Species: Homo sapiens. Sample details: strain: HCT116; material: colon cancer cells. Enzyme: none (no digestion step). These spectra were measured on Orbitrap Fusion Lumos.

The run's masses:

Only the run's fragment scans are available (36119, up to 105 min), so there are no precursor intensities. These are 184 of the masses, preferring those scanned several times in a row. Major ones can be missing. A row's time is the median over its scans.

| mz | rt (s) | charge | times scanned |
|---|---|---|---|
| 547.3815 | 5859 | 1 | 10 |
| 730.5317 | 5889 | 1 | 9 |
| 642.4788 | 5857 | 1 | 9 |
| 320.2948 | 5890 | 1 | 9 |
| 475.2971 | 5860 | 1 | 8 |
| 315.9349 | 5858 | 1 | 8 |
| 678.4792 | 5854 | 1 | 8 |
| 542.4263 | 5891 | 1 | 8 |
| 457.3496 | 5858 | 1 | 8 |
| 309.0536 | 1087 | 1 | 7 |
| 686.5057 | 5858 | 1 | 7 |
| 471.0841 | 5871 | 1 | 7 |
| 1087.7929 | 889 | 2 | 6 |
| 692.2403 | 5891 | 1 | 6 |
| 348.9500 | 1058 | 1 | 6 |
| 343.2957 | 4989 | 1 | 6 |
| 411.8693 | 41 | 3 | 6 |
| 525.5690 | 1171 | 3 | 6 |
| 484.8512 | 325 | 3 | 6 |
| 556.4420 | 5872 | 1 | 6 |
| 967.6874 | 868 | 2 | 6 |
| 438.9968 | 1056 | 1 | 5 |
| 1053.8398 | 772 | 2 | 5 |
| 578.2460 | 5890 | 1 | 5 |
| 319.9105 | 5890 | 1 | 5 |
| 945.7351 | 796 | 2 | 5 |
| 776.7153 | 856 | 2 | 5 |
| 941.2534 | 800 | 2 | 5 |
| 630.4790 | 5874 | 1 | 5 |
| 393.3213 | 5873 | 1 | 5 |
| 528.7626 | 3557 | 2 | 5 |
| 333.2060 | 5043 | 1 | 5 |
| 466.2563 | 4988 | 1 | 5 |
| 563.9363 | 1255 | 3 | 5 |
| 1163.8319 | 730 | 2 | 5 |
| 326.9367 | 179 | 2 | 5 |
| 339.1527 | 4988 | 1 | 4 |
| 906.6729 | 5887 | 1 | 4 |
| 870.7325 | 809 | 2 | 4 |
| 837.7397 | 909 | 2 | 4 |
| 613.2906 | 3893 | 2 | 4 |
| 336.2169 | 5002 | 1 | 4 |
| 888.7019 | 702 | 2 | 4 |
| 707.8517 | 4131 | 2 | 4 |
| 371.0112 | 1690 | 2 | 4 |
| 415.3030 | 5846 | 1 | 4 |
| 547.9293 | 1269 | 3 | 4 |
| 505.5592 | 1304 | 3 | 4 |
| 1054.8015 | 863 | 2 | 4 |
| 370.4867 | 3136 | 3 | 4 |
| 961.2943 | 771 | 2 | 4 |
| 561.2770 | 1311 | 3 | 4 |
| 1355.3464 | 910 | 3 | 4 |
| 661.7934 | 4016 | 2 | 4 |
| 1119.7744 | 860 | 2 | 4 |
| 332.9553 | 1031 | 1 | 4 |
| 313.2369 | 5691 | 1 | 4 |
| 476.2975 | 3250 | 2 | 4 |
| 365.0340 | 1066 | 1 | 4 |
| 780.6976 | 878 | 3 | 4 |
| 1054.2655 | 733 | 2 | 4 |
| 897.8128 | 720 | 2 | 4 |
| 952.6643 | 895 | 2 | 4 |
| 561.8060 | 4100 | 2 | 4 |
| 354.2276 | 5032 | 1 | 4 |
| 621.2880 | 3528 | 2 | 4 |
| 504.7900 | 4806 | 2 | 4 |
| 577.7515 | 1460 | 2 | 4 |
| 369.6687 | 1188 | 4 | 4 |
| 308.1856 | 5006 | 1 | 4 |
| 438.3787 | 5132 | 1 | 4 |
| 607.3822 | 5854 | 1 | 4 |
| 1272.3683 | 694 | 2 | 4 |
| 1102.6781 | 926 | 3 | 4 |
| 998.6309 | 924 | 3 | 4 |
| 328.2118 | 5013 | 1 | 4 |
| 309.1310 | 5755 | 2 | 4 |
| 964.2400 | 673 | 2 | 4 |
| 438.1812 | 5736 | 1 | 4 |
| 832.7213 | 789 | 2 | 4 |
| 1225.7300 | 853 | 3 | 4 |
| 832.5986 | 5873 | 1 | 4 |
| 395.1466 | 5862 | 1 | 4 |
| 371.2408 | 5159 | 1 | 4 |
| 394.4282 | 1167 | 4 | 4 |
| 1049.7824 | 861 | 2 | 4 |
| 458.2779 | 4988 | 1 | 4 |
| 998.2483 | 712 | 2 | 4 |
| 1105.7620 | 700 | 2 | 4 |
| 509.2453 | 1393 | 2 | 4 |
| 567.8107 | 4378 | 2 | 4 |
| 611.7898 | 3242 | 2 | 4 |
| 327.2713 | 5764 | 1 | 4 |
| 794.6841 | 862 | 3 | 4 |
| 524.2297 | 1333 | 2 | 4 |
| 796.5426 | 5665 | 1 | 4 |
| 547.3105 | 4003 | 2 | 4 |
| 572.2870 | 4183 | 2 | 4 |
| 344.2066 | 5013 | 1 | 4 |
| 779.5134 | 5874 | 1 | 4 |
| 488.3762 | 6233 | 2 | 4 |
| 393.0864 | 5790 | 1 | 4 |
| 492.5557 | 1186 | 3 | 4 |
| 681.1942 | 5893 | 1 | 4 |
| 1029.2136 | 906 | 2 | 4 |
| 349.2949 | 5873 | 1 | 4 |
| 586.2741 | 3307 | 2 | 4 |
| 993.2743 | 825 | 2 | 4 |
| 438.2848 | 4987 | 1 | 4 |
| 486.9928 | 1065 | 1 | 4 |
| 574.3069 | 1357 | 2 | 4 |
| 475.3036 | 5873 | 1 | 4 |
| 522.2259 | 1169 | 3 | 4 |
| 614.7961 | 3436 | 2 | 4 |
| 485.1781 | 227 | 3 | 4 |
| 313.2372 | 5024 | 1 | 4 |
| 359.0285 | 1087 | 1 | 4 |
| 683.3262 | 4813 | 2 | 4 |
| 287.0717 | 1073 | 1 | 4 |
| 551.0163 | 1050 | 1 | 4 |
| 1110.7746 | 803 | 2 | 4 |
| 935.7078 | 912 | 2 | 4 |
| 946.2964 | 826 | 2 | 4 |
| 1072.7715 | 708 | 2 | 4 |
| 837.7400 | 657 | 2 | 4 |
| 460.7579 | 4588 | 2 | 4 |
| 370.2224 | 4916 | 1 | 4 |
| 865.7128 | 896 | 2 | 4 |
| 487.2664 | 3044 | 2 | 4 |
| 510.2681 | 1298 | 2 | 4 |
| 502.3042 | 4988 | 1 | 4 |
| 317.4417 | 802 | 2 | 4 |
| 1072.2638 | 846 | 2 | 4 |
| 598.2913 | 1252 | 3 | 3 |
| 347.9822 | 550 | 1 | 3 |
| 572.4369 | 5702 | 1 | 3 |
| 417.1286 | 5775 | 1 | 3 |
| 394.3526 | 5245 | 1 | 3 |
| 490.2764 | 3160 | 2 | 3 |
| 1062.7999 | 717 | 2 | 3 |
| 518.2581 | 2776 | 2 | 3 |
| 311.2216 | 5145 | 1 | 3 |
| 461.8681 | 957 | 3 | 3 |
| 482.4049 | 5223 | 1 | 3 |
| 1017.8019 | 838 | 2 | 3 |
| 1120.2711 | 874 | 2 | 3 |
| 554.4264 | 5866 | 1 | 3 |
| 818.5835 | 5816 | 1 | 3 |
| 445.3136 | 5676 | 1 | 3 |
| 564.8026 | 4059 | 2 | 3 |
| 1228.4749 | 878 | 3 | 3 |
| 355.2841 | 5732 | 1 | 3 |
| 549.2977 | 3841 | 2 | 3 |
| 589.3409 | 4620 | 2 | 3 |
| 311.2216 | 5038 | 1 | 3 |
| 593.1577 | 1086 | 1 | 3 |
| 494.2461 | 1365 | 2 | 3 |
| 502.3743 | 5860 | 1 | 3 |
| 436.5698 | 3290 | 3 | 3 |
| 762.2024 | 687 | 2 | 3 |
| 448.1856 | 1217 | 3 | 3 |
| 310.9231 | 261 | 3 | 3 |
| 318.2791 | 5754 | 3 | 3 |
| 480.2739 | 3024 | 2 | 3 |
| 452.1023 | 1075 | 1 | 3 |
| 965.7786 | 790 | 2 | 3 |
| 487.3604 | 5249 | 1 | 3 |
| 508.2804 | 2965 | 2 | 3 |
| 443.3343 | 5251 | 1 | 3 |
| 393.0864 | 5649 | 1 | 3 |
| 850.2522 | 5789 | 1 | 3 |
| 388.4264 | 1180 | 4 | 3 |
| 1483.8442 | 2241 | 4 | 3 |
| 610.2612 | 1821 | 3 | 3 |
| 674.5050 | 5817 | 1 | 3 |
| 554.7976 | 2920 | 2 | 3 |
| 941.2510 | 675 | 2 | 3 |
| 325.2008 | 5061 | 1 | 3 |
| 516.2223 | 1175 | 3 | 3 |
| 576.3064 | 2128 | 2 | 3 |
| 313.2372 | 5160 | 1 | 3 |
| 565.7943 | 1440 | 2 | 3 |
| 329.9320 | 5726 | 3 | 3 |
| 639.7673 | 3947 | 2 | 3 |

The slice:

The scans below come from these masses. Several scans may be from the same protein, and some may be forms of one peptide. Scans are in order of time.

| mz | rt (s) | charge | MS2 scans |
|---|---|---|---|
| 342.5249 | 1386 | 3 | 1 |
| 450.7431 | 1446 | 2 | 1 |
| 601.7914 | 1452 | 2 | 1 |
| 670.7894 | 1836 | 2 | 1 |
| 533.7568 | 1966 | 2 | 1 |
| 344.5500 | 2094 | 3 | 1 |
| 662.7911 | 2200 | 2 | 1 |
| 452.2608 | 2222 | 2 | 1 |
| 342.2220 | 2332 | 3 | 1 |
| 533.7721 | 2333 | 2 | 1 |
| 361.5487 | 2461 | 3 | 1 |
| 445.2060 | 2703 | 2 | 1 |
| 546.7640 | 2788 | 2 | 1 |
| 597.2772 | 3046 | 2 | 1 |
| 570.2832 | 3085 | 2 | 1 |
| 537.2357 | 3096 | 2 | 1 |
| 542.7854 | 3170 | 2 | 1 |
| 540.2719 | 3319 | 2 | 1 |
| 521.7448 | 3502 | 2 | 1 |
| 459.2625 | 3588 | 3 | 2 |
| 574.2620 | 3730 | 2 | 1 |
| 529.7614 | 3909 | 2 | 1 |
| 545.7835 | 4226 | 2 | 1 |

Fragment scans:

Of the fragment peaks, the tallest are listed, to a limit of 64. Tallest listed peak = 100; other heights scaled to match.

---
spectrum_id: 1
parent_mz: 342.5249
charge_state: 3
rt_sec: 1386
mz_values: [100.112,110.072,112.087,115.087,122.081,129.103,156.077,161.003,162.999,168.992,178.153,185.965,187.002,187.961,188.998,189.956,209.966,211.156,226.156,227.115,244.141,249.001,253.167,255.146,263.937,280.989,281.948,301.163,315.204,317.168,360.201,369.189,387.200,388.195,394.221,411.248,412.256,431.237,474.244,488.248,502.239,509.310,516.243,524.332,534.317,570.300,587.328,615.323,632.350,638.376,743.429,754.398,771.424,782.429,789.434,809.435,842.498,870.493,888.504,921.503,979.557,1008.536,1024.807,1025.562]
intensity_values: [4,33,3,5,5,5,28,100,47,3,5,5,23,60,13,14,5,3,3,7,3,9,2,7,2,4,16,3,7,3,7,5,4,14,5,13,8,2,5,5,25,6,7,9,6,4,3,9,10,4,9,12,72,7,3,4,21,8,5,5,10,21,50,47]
Putative IDs: {"SRGSNLRVH": 0.99}
Protein: Large ribosomal subunit protein uL22 (RPL17, P18621)
Assignments: 156.077 y1; 255.146 y2; 411.248 y3; 524.332 y4; 638.376 y5; 782.429 y7; 244.141 b2; 301.163 b3; 388.195 b4; 502.239 b5; 615.323 b6; 771.424 b7; 870.493 b8; 394.221 y3-NH3; 921.503 y8-NH3; 227.115 b2-NH3; 754.398 b7-NH3; 360.201 a4; 474.244 a5; 587.328 a6; 743.429 a7; 842.498 a8; 1025.562 p; 110.072 H immonium; 112.087 R-NH3 immonium

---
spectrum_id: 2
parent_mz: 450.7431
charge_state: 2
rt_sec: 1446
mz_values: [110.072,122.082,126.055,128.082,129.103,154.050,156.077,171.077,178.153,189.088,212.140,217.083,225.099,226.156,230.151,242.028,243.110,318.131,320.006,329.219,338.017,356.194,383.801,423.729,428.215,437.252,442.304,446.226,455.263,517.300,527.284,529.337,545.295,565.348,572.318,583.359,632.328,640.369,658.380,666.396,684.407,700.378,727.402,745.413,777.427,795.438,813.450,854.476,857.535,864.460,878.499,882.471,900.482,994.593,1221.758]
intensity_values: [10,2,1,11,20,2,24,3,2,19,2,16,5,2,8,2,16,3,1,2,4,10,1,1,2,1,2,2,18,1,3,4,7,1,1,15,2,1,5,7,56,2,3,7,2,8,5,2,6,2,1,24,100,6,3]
Putative IDs: {"SETKVISH": 0.99}
Protein: Probable E3 ubiquitin-protein ligase HECTD4 (HECTD4, Q9Y4D8)
Assignments: 156.077 y1; 243.110 y2; 356.194 y3; 455.263 y4; 583.359 y5; 684.407 y6; 813.450 y7; 217.083 b2; 318.131 b3; 446.226 b4; 545.295 b5; 658.380 b6; 745.413 b7; 225.099 y2-H2O; 437.252 y4-H2O; 565.348 y5-H2O; 666.396 y6-H2O; 795.438 y7-H2O; 428.215 b4-H2O; 527.284 b5-H2O; 640.369 b6-H2O; 727.402 b7-H2O; 189.088 a2; 517.300 a5; 900.482 p; 212.140 internal TK-H2O; 230.151 internal TK; 329.219 internal TKV; 442.304 internal TKVI; 110.072 H immonium

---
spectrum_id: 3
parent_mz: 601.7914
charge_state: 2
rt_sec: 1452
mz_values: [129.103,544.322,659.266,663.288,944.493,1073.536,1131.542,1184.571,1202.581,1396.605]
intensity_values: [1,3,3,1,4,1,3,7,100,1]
Putative IDs: {"EEERDQRVAA": 0.90}
Protein: Golgin subfamily B member 1 (GOLGB1, Q14789)
Assignments: 544.322 y5; 944.493 y8; 1073.536 y9; 659.266 b5; 1202.581 p

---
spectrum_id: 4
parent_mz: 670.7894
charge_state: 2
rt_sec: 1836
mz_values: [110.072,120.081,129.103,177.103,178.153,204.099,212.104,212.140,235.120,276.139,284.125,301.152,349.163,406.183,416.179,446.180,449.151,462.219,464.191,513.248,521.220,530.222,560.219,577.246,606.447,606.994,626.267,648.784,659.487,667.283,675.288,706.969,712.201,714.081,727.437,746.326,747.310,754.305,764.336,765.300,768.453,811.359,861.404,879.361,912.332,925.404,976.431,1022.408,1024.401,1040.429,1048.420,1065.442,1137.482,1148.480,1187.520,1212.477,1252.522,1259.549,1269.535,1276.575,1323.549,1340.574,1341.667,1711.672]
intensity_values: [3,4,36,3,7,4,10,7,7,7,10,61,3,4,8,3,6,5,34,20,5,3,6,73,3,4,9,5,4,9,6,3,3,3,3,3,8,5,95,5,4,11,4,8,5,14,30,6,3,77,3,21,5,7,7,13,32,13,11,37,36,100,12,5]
Putative IDs: {"KM(ox)WDPHNDPNA": 0.99}
Protein: U1 small nuclear ribonucleoprotein 70 kDa (SNRNP70, P08621)
Assignments: 204.099 y2; 301.152 y3; 416.179 y4; 530.222 y5; 667.283 y6; 764.336 y7; 879.361 y8; 1065.442 y9; 1212.477 y10; 276.139 b2; 462.219 b3; 577.246 b4; 811.359 b6; 406.183 b6²⁺; 925.404 b7; 1040.429 b8; 1137.482 b9; 626.267 b10²⁺; 284.125 y3-NH3; 746.326 y7-H2O; 747.310 y7-NH3; 1048.420 y9-NH3; 1148.480 y10-CH4SO; 212.140 b2-CH4SO; 513.248 b4-CH4SO; 560.219 b4-NH3; 861.404 b7-CH4SO; 976.431 b8-CH4SO; 1187.520 b10-CH4SO; 1340.574 p; 212.104 internal PN; 235.120 internal PH; 349.163 internal PHN; 449.151 internal M(ox)WD; 464.191 internal DPHN; 675.288 internal PHNDPN; 110.072 H immonium

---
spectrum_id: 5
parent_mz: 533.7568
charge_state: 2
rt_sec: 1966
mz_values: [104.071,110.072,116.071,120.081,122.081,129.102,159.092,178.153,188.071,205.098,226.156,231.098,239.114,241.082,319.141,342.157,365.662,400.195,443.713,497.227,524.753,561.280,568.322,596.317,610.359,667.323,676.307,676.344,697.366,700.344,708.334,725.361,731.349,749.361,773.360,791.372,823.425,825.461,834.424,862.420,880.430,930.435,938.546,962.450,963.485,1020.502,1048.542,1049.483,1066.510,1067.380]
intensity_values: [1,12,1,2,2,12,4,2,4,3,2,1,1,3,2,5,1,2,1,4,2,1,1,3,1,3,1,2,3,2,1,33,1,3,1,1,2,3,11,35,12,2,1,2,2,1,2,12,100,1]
Putative IDs: {"NERPVEHW": 0.99}
Protein: Regulator of G-protein signaling 3 (RGS3, P49796)
Assignments: 205.098 y1; 342.157 y2; 667.323 y5; 823.425 y6; 400.195 b3; 596.317 b5; 725.361 b6; 862.420 b7; 708.334 b6-NH3; 568.322 a5; 697.366 a6; 834.424 a7; 524.753 p-H2O²⁺; 1066.510 p; 110.072 H immonium; 159.092 W immonium

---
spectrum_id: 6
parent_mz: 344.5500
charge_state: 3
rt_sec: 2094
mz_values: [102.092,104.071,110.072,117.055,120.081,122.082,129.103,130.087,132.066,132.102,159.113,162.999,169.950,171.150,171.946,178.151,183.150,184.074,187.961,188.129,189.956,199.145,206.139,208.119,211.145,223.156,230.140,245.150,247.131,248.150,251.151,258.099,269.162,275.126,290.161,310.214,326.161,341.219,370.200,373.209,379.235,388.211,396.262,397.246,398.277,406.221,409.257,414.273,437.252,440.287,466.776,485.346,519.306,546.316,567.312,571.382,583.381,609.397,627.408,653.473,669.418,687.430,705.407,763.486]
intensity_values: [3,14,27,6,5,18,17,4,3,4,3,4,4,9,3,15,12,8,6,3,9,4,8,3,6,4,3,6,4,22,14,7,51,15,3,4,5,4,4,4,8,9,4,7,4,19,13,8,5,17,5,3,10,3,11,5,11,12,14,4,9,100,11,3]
Putative IDs: {"KVVSVLHHL": 0.99}
Protein: Liprin-beta-1 (PPFIBP1, Q86W92)
Assignments: 132.102 y1; 269.162 y2; 406.221 y3; 519.306 y4; 705.407 y6; 414.273 b4; 763.486 b7; 251.151 y2-H2O; 388.211 y3-H2O; 211.145 b2-NH3; 310.214 b3-NH3; 396.262 b4-H2O; 397.246 b4-NH3; 609.397 b6-NH3; 437.252 internal SVLH; 110.072 H immonium

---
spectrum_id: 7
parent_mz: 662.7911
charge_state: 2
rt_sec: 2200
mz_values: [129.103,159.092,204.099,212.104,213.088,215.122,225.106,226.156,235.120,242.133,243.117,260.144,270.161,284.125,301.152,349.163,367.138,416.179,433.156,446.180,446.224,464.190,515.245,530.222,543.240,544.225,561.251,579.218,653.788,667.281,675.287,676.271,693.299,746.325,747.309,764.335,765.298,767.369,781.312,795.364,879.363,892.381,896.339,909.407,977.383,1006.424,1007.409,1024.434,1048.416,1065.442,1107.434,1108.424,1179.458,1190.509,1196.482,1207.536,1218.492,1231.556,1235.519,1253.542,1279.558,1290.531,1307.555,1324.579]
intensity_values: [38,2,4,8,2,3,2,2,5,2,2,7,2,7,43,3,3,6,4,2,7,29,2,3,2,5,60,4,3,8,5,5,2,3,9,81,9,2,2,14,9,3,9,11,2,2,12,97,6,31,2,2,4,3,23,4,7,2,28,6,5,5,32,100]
Compared with scan 4, this peptide measures about 16.00 Da lighter. The peaks in common include scan 4's y2, y3, y4, y5, y6, y7, y8 and y9. Moved by the same mass: scan 4's b2 to 260.144, b3 to 446.224, b4 to 561.251, b6 to 795.364, b7 to 909.407.
Putative IDs: {"KMWDPHNDPNA": 0.99}
Protein: U1 small nuclear ribonucleoprotein 70 kDa (SNRNP70, P08621)
Assignments: 204.099 y2; 301.152 y3; 416.179 y4; 530.222 y5; 667.281 y6; 764.335 y7; 879.363 y8; 1065.442 y9; 1196.482 y10; 260.144 b2; 446.224 b3; 561.251 b4; 795.364 b6; 909.407 b7; 1024.434 b8; 284.125 y3-NH3; 746.325 y7-H2O; 747.309 y7-NH3; 1048.416 y9-NH3; 1179.458 y10-NH3; 242.133 b2-H2O; 243.117 b2-NH3; 543.240 b4-H2O; 544.225 b4-NH3; 892.381 b7-NH3; 1006.424 b8-H2O; 1007.409 b8-NH3; 767.369 a6; 653.788 p-H2O²⁺; 1324.579 p; 212.104 internal PN; 213.088 internal DP; 235.120 internal PH; 349.163 internal PHN; 367.138 internal HND; 433.156 internal MWD; 464.190 internal DPHN; 675.287 internal PHNDPN; 159.092 W immonium

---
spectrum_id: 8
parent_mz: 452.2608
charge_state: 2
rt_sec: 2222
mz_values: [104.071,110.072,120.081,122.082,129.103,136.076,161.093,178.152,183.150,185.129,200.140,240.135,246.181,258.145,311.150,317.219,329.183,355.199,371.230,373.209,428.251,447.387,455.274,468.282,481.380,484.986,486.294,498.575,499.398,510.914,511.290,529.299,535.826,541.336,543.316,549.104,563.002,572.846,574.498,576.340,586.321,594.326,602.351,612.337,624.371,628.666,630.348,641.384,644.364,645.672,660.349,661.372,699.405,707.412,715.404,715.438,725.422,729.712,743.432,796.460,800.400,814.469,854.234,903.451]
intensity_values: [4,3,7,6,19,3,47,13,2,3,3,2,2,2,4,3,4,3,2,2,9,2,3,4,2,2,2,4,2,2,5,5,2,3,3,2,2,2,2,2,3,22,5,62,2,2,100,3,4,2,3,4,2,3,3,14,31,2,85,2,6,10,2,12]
Putative IDs: {"KEAVTTIAA": 0.99}
Protein: Unconventional myosin-Ib (MYO1B, O43795)
Assignments: 161.093 y2; 258.145 b2; 329.183 b3; 428.251 b4; 529.299 b5; 630.348 b6; 743.432 b7; 814.469 b8; 240.135 b2-H2O; 511.290 b5-H2O; 612.337 b6-H2O; 725.422 b7-H2O; 796.460 b8-H2O; 602.351 a6; 715.438 a7; 185.129 internal IA; 373.209 internal AVTT

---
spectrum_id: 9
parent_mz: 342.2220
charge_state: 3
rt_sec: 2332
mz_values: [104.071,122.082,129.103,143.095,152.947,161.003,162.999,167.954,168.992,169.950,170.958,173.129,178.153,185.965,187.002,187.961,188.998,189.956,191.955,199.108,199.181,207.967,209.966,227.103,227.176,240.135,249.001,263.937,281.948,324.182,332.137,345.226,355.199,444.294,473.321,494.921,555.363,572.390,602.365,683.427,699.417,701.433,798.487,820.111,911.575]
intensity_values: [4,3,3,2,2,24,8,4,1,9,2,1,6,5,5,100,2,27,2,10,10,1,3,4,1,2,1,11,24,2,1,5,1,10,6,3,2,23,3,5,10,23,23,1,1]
Putative IDs: {"ILPEKVARV": 0.99}
Protein: Serine/threonine-protein kinase ULK3 (ULK3, Q6PHR2)
Assignments: 345.226 y3; 444.294 y4; 572.390 y5; 701.433 y6; 798.487 y7; 911.575 y8; 227.176 b2; 555.363 y5-NH3; 683.427 y6-H2O; 199.181 a2; 355.199 internal PEK

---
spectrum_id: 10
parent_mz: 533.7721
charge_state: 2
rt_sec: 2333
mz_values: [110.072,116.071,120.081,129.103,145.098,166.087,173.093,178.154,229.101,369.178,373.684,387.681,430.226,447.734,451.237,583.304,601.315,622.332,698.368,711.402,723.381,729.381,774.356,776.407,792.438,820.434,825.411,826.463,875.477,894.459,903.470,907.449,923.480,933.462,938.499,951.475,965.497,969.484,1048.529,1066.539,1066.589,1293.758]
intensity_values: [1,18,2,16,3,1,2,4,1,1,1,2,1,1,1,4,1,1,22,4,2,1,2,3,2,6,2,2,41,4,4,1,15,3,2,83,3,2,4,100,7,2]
Putative IDs: {"(pyro)-QEKPRTPMP": 0.99}
Protein: Nuclear distribution protein nudE homolog 1 (NDE1, Q9NXR1)
Assignments: 116.071 y1; 601.315 y5; 698.368 y6; 826.463 y7; 369.178 b3; 622.332 b5; 723.381 b6; 820.434 b7; 951.475 b8; 229.101 y2-H2O; 583.304 y5-H2O; 933.462 b8-H2O; 792.438 a7; 923.480 a8; 1066.539 p

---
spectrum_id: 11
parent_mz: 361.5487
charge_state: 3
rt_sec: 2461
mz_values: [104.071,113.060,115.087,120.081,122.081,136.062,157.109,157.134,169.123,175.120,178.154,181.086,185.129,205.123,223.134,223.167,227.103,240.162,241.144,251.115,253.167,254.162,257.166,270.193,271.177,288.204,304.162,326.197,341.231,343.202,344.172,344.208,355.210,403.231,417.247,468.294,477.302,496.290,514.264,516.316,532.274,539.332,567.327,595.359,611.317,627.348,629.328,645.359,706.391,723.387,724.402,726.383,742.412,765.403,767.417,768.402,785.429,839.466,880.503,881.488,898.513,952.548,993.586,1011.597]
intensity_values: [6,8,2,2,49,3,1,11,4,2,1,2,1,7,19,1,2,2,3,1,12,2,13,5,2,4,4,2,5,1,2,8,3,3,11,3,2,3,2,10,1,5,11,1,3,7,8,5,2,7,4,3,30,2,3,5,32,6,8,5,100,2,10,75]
Putative IDs: {"ALRPEVERL": 0.99}
Protein: Dystonin (DST, Q03001)
Assignments: 288.204 y2; 417.247 y3; 516.316 y4; 645.359 y5; 742.412 y6; 898.513 y7; 1011.597 y8; 185.129 b2; 341.231 b3; 567.327 b5; 270.193 y2-H2O; 271.177 y2-NH3; 627.348 y5-H2O; 724.402 y6-H2O; 880.503 y7-H2O; 881.488 y7-NH3; 993.586 y8-H2O; 157.134 a2; 539.332 a5; 227.103 internal PE; 254.162 internal RP; 496.290 internal LRPE; 514.264 internal EVER; 611.317 internal PEVER

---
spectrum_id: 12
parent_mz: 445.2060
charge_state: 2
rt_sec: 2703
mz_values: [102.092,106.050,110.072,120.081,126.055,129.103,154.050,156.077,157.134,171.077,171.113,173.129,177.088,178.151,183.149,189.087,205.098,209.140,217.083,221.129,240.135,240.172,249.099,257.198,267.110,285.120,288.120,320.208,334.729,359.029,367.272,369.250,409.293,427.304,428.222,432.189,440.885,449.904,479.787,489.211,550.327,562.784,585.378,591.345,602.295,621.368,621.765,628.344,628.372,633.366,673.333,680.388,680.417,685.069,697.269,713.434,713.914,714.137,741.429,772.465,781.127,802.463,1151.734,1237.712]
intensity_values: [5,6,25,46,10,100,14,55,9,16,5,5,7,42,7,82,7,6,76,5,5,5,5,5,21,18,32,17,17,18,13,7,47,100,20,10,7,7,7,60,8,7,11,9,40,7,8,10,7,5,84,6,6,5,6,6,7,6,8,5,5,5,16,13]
Putative IDs: {"SEALGFEH": 0.99}
Protein: Probable ATP-dependent RNA helicase DDX56 (DDX56, Q9NY93)
Assignments: 156.077 y1; 285.120 y2; 432.189 y3; 489.211 y4; 602.295 y5; 673.333 y6; 217.083 b2; 288.120 b3; 267.110 y2-H2O; 189.087 a2; 171.113 internal LG; 205.098 internal GF; 110.072 H immonium; 120.081 F immonium

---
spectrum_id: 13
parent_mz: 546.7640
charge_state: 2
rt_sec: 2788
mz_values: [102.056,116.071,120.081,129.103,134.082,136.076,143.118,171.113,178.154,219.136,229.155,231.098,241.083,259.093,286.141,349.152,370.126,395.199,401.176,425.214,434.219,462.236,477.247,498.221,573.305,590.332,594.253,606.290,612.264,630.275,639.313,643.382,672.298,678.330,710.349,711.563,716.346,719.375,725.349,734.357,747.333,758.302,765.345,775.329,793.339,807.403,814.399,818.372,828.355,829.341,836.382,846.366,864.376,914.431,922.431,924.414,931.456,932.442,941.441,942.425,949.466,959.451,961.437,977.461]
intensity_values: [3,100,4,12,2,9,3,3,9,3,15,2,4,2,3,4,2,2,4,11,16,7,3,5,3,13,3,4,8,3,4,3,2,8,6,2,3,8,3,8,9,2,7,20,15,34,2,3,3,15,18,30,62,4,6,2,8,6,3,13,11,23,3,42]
Putative IDs: {"EEEKNYALP": 0.99}
Protein: Regulatory-associated protein of mTOR (RPTOR, Q8N122)
Assignments: 116.071 y1; 229.155 y2; 259.093 b2; 630.275 b5; 793.339 b6; 864.376 b7; 977.461 b8; 241.083 b2-H2O; 370.126 b3-H2O; 498.221 b4-H2O; 612.264 b5-H2O; 775.329 b6-H2O; 846.366 b7-H2O; 959.451 b8-H2O; 102.056 a1; 231.098 a2; 765.345 a6; 836.382 a7; 949.466 a8; 349.152 internal NYA; 462.236 internal NYAL; 477.247 internal KNYA; 136.076 Y immonium

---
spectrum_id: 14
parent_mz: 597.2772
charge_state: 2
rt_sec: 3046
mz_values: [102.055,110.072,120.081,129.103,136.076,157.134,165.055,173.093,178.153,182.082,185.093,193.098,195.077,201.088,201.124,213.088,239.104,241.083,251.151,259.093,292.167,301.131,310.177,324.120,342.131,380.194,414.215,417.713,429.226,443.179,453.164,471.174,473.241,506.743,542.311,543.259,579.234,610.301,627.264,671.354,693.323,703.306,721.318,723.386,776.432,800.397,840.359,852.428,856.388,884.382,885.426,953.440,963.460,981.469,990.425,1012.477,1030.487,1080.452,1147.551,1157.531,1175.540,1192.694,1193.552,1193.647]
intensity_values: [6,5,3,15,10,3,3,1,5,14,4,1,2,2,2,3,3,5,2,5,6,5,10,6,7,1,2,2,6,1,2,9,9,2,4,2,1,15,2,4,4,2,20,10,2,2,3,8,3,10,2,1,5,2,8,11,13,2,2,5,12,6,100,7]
Putative IDs: {"(pyro)-QTEELHYKY": 0.99}
Protein: Zinc finger protein 322 (ZNF322, Q6U7Q0)
Assignments: 182.082 y1; 310.177 y2; 473.241 y3; 610.301 y4; 723.386 y5; 852.428 y6; 981.469 y7; 213.088 b2; 342.131 b3; 471.174 b4; 721.318 b6; 884.382 b7; 1012.477 b8; 506.743 b8²⁺; 292.167 y2-H2O; 417.713 y6-H2O²⁺; 963.460 y7-H2O; 195.077 b2-H2O; 324.120 b3-H2O; 453.164 b4-H2O; 703.306 b6-H2O; 185.093 a2; 443.179 a4; 693.323 a6; 856.388 a7; 1193.552 p; 380.194 internal ELH; 414.215 internal LHY; 429.226 internal HYK; 542.311 internal LHYK; 543.259 internal ELHY; 102.055 E immonium; 110.072 H immonium; 136.076 Y immonium

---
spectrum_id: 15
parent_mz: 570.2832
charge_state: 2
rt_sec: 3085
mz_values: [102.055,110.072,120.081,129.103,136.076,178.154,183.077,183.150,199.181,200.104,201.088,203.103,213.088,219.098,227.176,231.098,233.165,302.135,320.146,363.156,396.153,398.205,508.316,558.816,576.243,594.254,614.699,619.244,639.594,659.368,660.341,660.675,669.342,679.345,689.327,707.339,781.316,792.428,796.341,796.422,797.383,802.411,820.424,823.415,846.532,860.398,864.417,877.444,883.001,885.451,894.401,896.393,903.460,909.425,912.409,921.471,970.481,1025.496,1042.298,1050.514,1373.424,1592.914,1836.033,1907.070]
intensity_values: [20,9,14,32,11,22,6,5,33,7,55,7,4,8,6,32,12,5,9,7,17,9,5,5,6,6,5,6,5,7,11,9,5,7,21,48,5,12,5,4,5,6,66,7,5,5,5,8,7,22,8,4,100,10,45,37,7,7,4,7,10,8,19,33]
Putative IDs: {"EEHPTLLTEA": 0.99}
Protein: Actin, alpha skeletal muscle (ACTA1, P68133) (or a close relative)
Assignments: 219.098 y2; 320.146 y3; 396.153 b3; 594.254 b5; 707.339 b6; 820.424 b7; 921.471 b8; 1050.514 b9; 201.088 y2-H2O; 302.135 y3-H2O; 576.243 b5-H2O; 689.327 b6-H2O; 802.411 b7-H2O; 903.460 b8-H2O; 102.055 a1; 231.098 a2; 679.345 a6; 792.428 a7; 110.072 H immonium
Probably co-isolated: IIDENGVHEL [z=2] - 227.176 b2; 398.205 y3; 797.383 y7; 912.409 y8; 1025.496 y9

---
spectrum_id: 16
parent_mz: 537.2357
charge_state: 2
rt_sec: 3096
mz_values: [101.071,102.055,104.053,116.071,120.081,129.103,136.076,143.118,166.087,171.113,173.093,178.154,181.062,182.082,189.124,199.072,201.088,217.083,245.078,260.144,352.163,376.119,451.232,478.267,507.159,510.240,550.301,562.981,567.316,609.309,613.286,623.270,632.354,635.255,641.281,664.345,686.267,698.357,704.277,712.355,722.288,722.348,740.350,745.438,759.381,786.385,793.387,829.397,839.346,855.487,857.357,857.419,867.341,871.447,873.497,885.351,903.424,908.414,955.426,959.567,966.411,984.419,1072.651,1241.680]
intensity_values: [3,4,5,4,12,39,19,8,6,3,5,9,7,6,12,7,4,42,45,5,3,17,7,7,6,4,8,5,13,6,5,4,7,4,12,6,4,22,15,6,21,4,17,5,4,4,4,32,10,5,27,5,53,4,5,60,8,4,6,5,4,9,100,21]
Putative IDs: {"DEMMKSYVA": 0.99}
Protein: DNA-dependent protein kinase catalytic subunit (PRKDC, P78527)
Assignments: 189.124 y2; 567.316 y5; 698.357 y6; 829.397 y7; 245.078 b2; 376.119 b3; 507.159 b4; 635.255 b5; 722.288 b6; 885.351 b7; 984.419 b8; 171.113 y2-H2O; 704.277 b6-H2O; 867.341 b7-H2O; 966.411 b8-H2O; 217.083 a2; 857.357 a7; 260.144 internal MK; 478.267 internal KSYV; 510.240 internal MKSY; 102.055 E immonium; 104.053 M immonium; 136.076 Y immonium

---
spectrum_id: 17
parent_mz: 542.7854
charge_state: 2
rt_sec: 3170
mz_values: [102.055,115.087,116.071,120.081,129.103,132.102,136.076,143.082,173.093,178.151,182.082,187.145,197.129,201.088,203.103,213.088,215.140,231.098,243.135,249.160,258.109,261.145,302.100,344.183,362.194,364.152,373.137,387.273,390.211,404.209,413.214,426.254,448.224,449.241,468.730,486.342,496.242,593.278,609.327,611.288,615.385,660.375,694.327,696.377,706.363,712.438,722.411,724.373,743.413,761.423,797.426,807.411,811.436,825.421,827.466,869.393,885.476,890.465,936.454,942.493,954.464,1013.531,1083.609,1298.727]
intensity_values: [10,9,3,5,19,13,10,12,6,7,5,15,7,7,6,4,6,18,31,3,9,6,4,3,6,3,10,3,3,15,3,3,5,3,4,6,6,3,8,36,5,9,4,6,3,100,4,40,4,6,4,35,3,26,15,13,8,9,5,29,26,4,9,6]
Putative IDs: {"AADDPEVRVL": 0.99}
Protein: Ephrin-A1 (EFNA1, P20827)
Assignments: 132.102 y1; 387.273 y3; 486.342 y4; 615.385 y5; 712.438 y6; 827.466 y7; 942.493 y8; 1013.531 y9; 143.082 b2; 258.109 b3; 373.137 b4; 936.454 b9-NH3; 468.730 b9-NH3²⁺; 115.087 a2; 302.100 internal ADD; 102.055 E immonium

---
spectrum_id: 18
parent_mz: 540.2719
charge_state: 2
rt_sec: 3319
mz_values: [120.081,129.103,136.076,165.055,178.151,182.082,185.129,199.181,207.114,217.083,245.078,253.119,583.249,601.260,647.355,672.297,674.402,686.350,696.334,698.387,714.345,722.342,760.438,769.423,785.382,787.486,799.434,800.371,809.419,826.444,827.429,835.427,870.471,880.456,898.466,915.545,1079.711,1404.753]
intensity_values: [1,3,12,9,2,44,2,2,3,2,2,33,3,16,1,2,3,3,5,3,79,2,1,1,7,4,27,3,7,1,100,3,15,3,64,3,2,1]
Putative IDs: {"EERADLIAY": 0.99}
Protein: Cytochrome c (CYCS, P99999)
Assignments: 182.082 y1; 253.119 y2; 601.260 b5; 714.345 b6; 827.429 b7; 898.466 b8; 583.249 b5-H2O; 696.334 b6-H2O; 809.419 b7-H2O; 880.456 b8-H2O; 686.350 a6; 799.434 a7; 870.471 a8; 185.129 internal IA; 136.076 Y immonium

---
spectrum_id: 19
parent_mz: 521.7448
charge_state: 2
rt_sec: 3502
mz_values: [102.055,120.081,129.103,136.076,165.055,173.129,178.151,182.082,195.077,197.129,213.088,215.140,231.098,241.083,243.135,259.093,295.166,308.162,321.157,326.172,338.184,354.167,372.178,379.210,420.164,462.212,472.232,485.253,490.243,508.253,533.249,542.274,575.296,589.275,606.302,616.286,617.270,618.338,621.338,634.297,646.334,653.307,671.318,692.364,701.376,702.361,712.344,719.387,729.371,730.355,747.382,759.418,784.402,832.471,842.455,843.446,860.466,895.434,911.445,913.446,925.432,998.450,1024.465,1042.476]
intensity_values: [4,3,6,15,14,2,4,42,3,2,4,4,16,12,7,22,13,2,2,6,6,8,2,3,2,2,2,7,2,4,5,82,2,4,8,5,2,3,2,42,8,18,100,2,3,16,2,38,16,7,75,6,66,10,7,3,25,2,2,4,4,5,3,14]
Putative IDs: {"EEIEGFRY": 0.99}
Protein: Probable ATP-dependent RNA helicase DDX56 (DDX56, Q9NY93)
Assignments: 182.082 y1; 338.184 y2; 485.253 y3; 542.274 y4; 671.318 y5; 784.402 y6; 913.446 y7; 259.093 b2; 372.178 b3; 321.157 y2-NH3; 653.307 y5-H2O; 895.434 y7-H2O; 241.083 b2-H2O; 354.167 b3-H2O; 102.055 a1; 231.098 a2; 215.140 internal EI-CO; 243.135 internal EI; 490.243 internal EGFR; 120.081 F immonium; 136.076 Y immonium

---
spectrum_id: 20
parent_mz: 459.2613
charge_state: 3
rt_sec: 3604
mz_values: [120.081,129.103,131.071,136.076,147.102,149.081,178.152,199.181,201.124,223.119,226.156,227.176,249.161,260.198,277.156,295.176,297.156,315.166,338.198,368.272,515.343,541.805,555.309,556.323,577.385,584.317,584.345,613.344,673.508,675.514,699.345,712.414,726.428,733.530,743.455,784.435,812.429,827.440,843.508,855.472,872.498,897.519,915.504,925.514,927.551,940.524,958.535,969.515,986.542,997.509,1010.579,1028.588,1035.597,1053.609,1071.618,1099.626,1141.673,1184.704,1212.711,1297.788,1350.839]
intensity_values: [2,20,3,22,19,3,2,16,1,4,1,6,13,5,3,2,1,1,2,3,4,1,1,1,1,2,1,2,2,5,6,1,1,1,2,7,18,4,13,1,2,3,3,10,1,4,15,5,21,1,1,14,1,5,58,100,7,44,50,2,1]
Putative IDs: {"YLINEIDRIRA": 0.99}
Protein: Dystonin (DST, Q03001)
Assignments: 515.343 y4; 743.455 y6; 872.498 y7; 986.542 y8; 1099.626 y9; 1212.711 y10; 277.156 b2; 613.344 y5-NH3; 726.428 y6-NH3; 855.472 y7-NH3; 969.515 y8-NH3; 541.805 y9-NH3²⁺; 249.161 a2; 199.181 internal LI-CO; 227.176 internal LI; 136.076 Y immonium

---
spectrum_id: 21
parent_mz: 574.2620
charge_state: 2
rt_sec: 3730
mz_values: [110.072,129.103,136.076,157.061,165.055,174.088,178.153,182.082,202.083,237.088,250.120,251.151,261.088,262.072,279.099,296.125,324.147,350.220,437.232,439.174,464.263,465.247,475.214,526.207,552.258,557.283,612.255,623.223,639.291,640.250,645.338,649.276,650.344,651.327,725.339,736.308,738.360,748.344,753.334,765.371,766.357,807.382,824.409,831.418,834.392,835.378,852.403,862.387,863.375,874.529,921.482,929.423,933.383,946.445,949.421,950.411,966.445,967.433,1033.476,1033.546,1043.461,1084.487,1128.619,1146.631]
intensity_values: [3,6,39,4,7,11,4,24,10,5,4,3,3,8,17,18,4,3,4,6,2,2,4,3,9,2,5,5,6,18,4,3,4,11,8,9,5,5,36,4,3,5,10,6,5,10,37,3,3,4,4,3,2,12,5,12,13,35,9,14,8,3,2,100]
Putative IDs: {"NSDWHLVNY": 0.99}
Protein: Dedicator of cytokinesis protein 9 (DOCK9, Q9BZ29)
Assignments: 182.082 y1; 296.125 y2; 645.338 y5; 831.418 y6; 946.445 y7; 1033.476 y8; 202.083 b2; 640.250 b5; 753.334 b6; 852.403 b7; 966.445 b8; 279.099 y2-NH3; 929.423 y7-NH3; 623.223 b5-NH3; 736.308 b6-NH3; 834.392 b7-H2O; 835.378 b7-NH3; 949.421 b8-NH3; 475.214 b8-NH3²⁺; 174.088 a2; 612.255 a5; 725.339 a6; 824.409 a7; 251.151 internal HL; 324.147 internal WH; 350.220 internal HLV; 437.232 internal WHL; 439.174 internal DWH; 464.263 internal HLVN; 526.207 internal SDWH; 552.258 internal DWHL; 110.072 H immonium; 136.076 Y immonium

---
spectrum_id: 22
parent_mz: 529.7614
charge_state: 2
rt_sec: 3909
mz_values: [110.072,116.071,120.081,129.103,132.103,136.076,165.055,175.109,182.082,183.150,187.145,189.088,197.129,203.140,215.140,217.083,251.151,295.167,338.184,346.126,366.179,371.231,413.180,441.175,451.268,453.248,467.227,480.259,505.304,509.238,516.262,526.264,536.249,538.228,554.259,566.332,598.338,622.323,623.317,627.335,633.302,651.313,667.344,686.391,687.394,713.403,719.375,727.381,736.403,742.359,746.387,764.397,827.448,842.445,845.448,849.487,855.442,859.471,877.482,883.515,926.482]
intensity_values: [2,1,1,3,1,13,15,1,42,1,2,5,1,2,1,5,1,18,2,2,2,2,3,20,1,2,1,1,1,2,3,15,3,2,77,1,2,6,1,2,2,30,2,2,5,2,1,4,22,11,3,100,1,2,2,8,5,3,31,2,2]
Putative IDs: {"SEEFLSHLP": 0.90}
Protein: Uncharacterized protein KIAA1958 (KIAA1958, Q8N8K9)
Assignments: 116.071 y1; 453.248 y4; 566.332 y5; 713.403 y6; 842.445 y7; 217.083 b2; 346.126 b3; 189.088 a2; 110.072 H immonium; 120.081 F immonium

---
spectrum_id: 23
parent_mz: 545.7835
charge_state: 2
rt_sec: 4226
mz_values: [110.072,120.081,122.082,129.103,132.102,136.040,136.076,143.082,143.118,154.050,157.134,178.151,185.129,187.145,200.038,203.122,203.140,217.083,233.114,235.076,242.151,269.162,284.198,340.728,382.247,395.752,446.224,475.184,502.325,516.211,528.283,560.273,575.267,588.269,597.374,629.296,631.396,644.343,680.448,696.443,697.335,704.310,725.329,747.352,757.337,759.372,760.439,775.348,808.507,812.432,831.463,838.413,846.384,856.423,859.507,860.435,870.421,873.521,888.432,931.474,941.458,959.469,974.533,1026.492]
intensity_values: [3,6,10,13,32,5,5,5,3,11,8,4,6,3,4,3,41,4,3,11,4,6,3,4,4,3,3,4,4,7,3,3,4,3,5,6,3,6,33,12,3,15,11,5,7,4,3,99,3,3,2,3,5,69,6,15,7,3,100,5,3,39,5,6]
Putative IDs: {"KMWEEAIAL": 0.99}
Protein: Dedicator of cytokinesis protein 1 (DOCK1, Q14185)
Assignments: 132.102 y1; 203.140 y2; 446.224 b3; 575.267 b4; 704.310 b5; 775.348 b6; 888.432 b7; 959.469 b8; 185.129 y2-H2O; 757.337 b6-H2O; 870.421 b7-H2O; 941.458 b8-H2O; 747.352 a6; 860.435 a7; 931.474 a8; 516.211 internal WEEA

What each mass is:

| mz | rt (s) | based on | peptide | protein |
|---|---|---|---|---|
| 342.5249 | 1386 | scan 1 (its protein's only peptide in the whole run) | SRGSNLRVH | RPL17 (rests on one peptide) |
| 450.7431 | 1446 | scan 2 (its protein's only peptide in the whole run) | SETKVISH | HECTD4 (rests on one peptide) |
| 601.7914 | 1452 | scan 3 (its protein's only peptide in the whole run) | EEERDQRVAA | GOLGB1 (rests on one peptide) |
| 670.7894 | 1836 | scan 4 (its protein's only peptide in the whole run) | KM(ox)WDPHNDPNA | SNRNP70 (rests on one peptide) |
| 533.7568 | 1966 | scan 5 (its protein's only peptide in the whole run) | NERPVEHW | RGS3 (rests on one peptide) |
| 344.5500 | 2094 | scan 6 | KVVSVLHHL | PPFIBP1 |
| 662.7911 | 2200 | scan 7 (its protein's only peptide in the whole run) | KMWDPHNDPNA | SNRNP70 (rests on one peptide) |
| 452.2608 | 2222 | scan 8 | KEAVTTIAA | MYO1B |
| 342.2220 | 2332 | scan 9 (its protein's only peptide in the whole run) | ILPEKVARV | ULK3 (rests on one peptide) |
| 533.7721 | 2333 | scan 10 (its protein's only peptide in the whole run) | (pyro)-QEKPRTPMP | NDE1 (rests on one peptide) |
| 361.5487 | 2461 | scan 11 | ALRPEVERL | DST |
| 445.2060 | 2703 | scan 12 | SEALGFEH | DDX56 |
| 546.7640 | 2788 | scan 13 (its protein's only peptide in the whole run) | EEEKNYALP | RPTOR (rests on one peptide) |
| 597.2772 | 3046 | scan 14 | (pyro)-QTEELHYKY | ZNF322 |
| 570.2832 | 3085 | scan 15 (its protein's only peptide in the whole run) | EEHPTLLTEA | ACTA1 (or a close relative) (rests on one peptide) |
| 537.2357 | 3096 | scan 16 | DEMMKSYVA | PRKDC |
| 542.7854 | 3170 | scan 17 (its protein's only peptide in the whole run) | AADDPEVRVL | EFNA1 (rests on one peptide) |
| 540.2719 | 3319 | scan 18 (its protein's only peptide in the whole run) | EERADLIAY | CYCS (rests on one peptide) |
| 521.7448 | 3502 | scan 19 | EEIEGFRY | DDX56 |
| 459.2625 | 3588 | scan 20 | YLINEIDRIRA | DST |
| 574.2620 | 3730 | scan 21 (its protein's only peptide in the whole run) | NSDWHLVNY | DOCK9 (rests on one peptide) |
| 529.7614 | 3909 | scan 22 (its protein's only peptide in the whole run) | SEEFLSHLP | KIAA1958 (rests on one peptide) |
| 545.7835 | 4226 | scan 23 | KMWEEAIAL | DOCK1 |

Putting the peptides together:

- Scans 11 and 20: 2 peptides of Dystonin (DST, Q03001). These scans cover residues 375-383 and 981-991 of its 7570 residues.
- Scans 12 and 19: 2 peptides of Probable ATP-dependent RNA helicase DDX56 (DDX56, Q9NY93). These scans cover residues 4-11 and 421-428 of its 547 residues.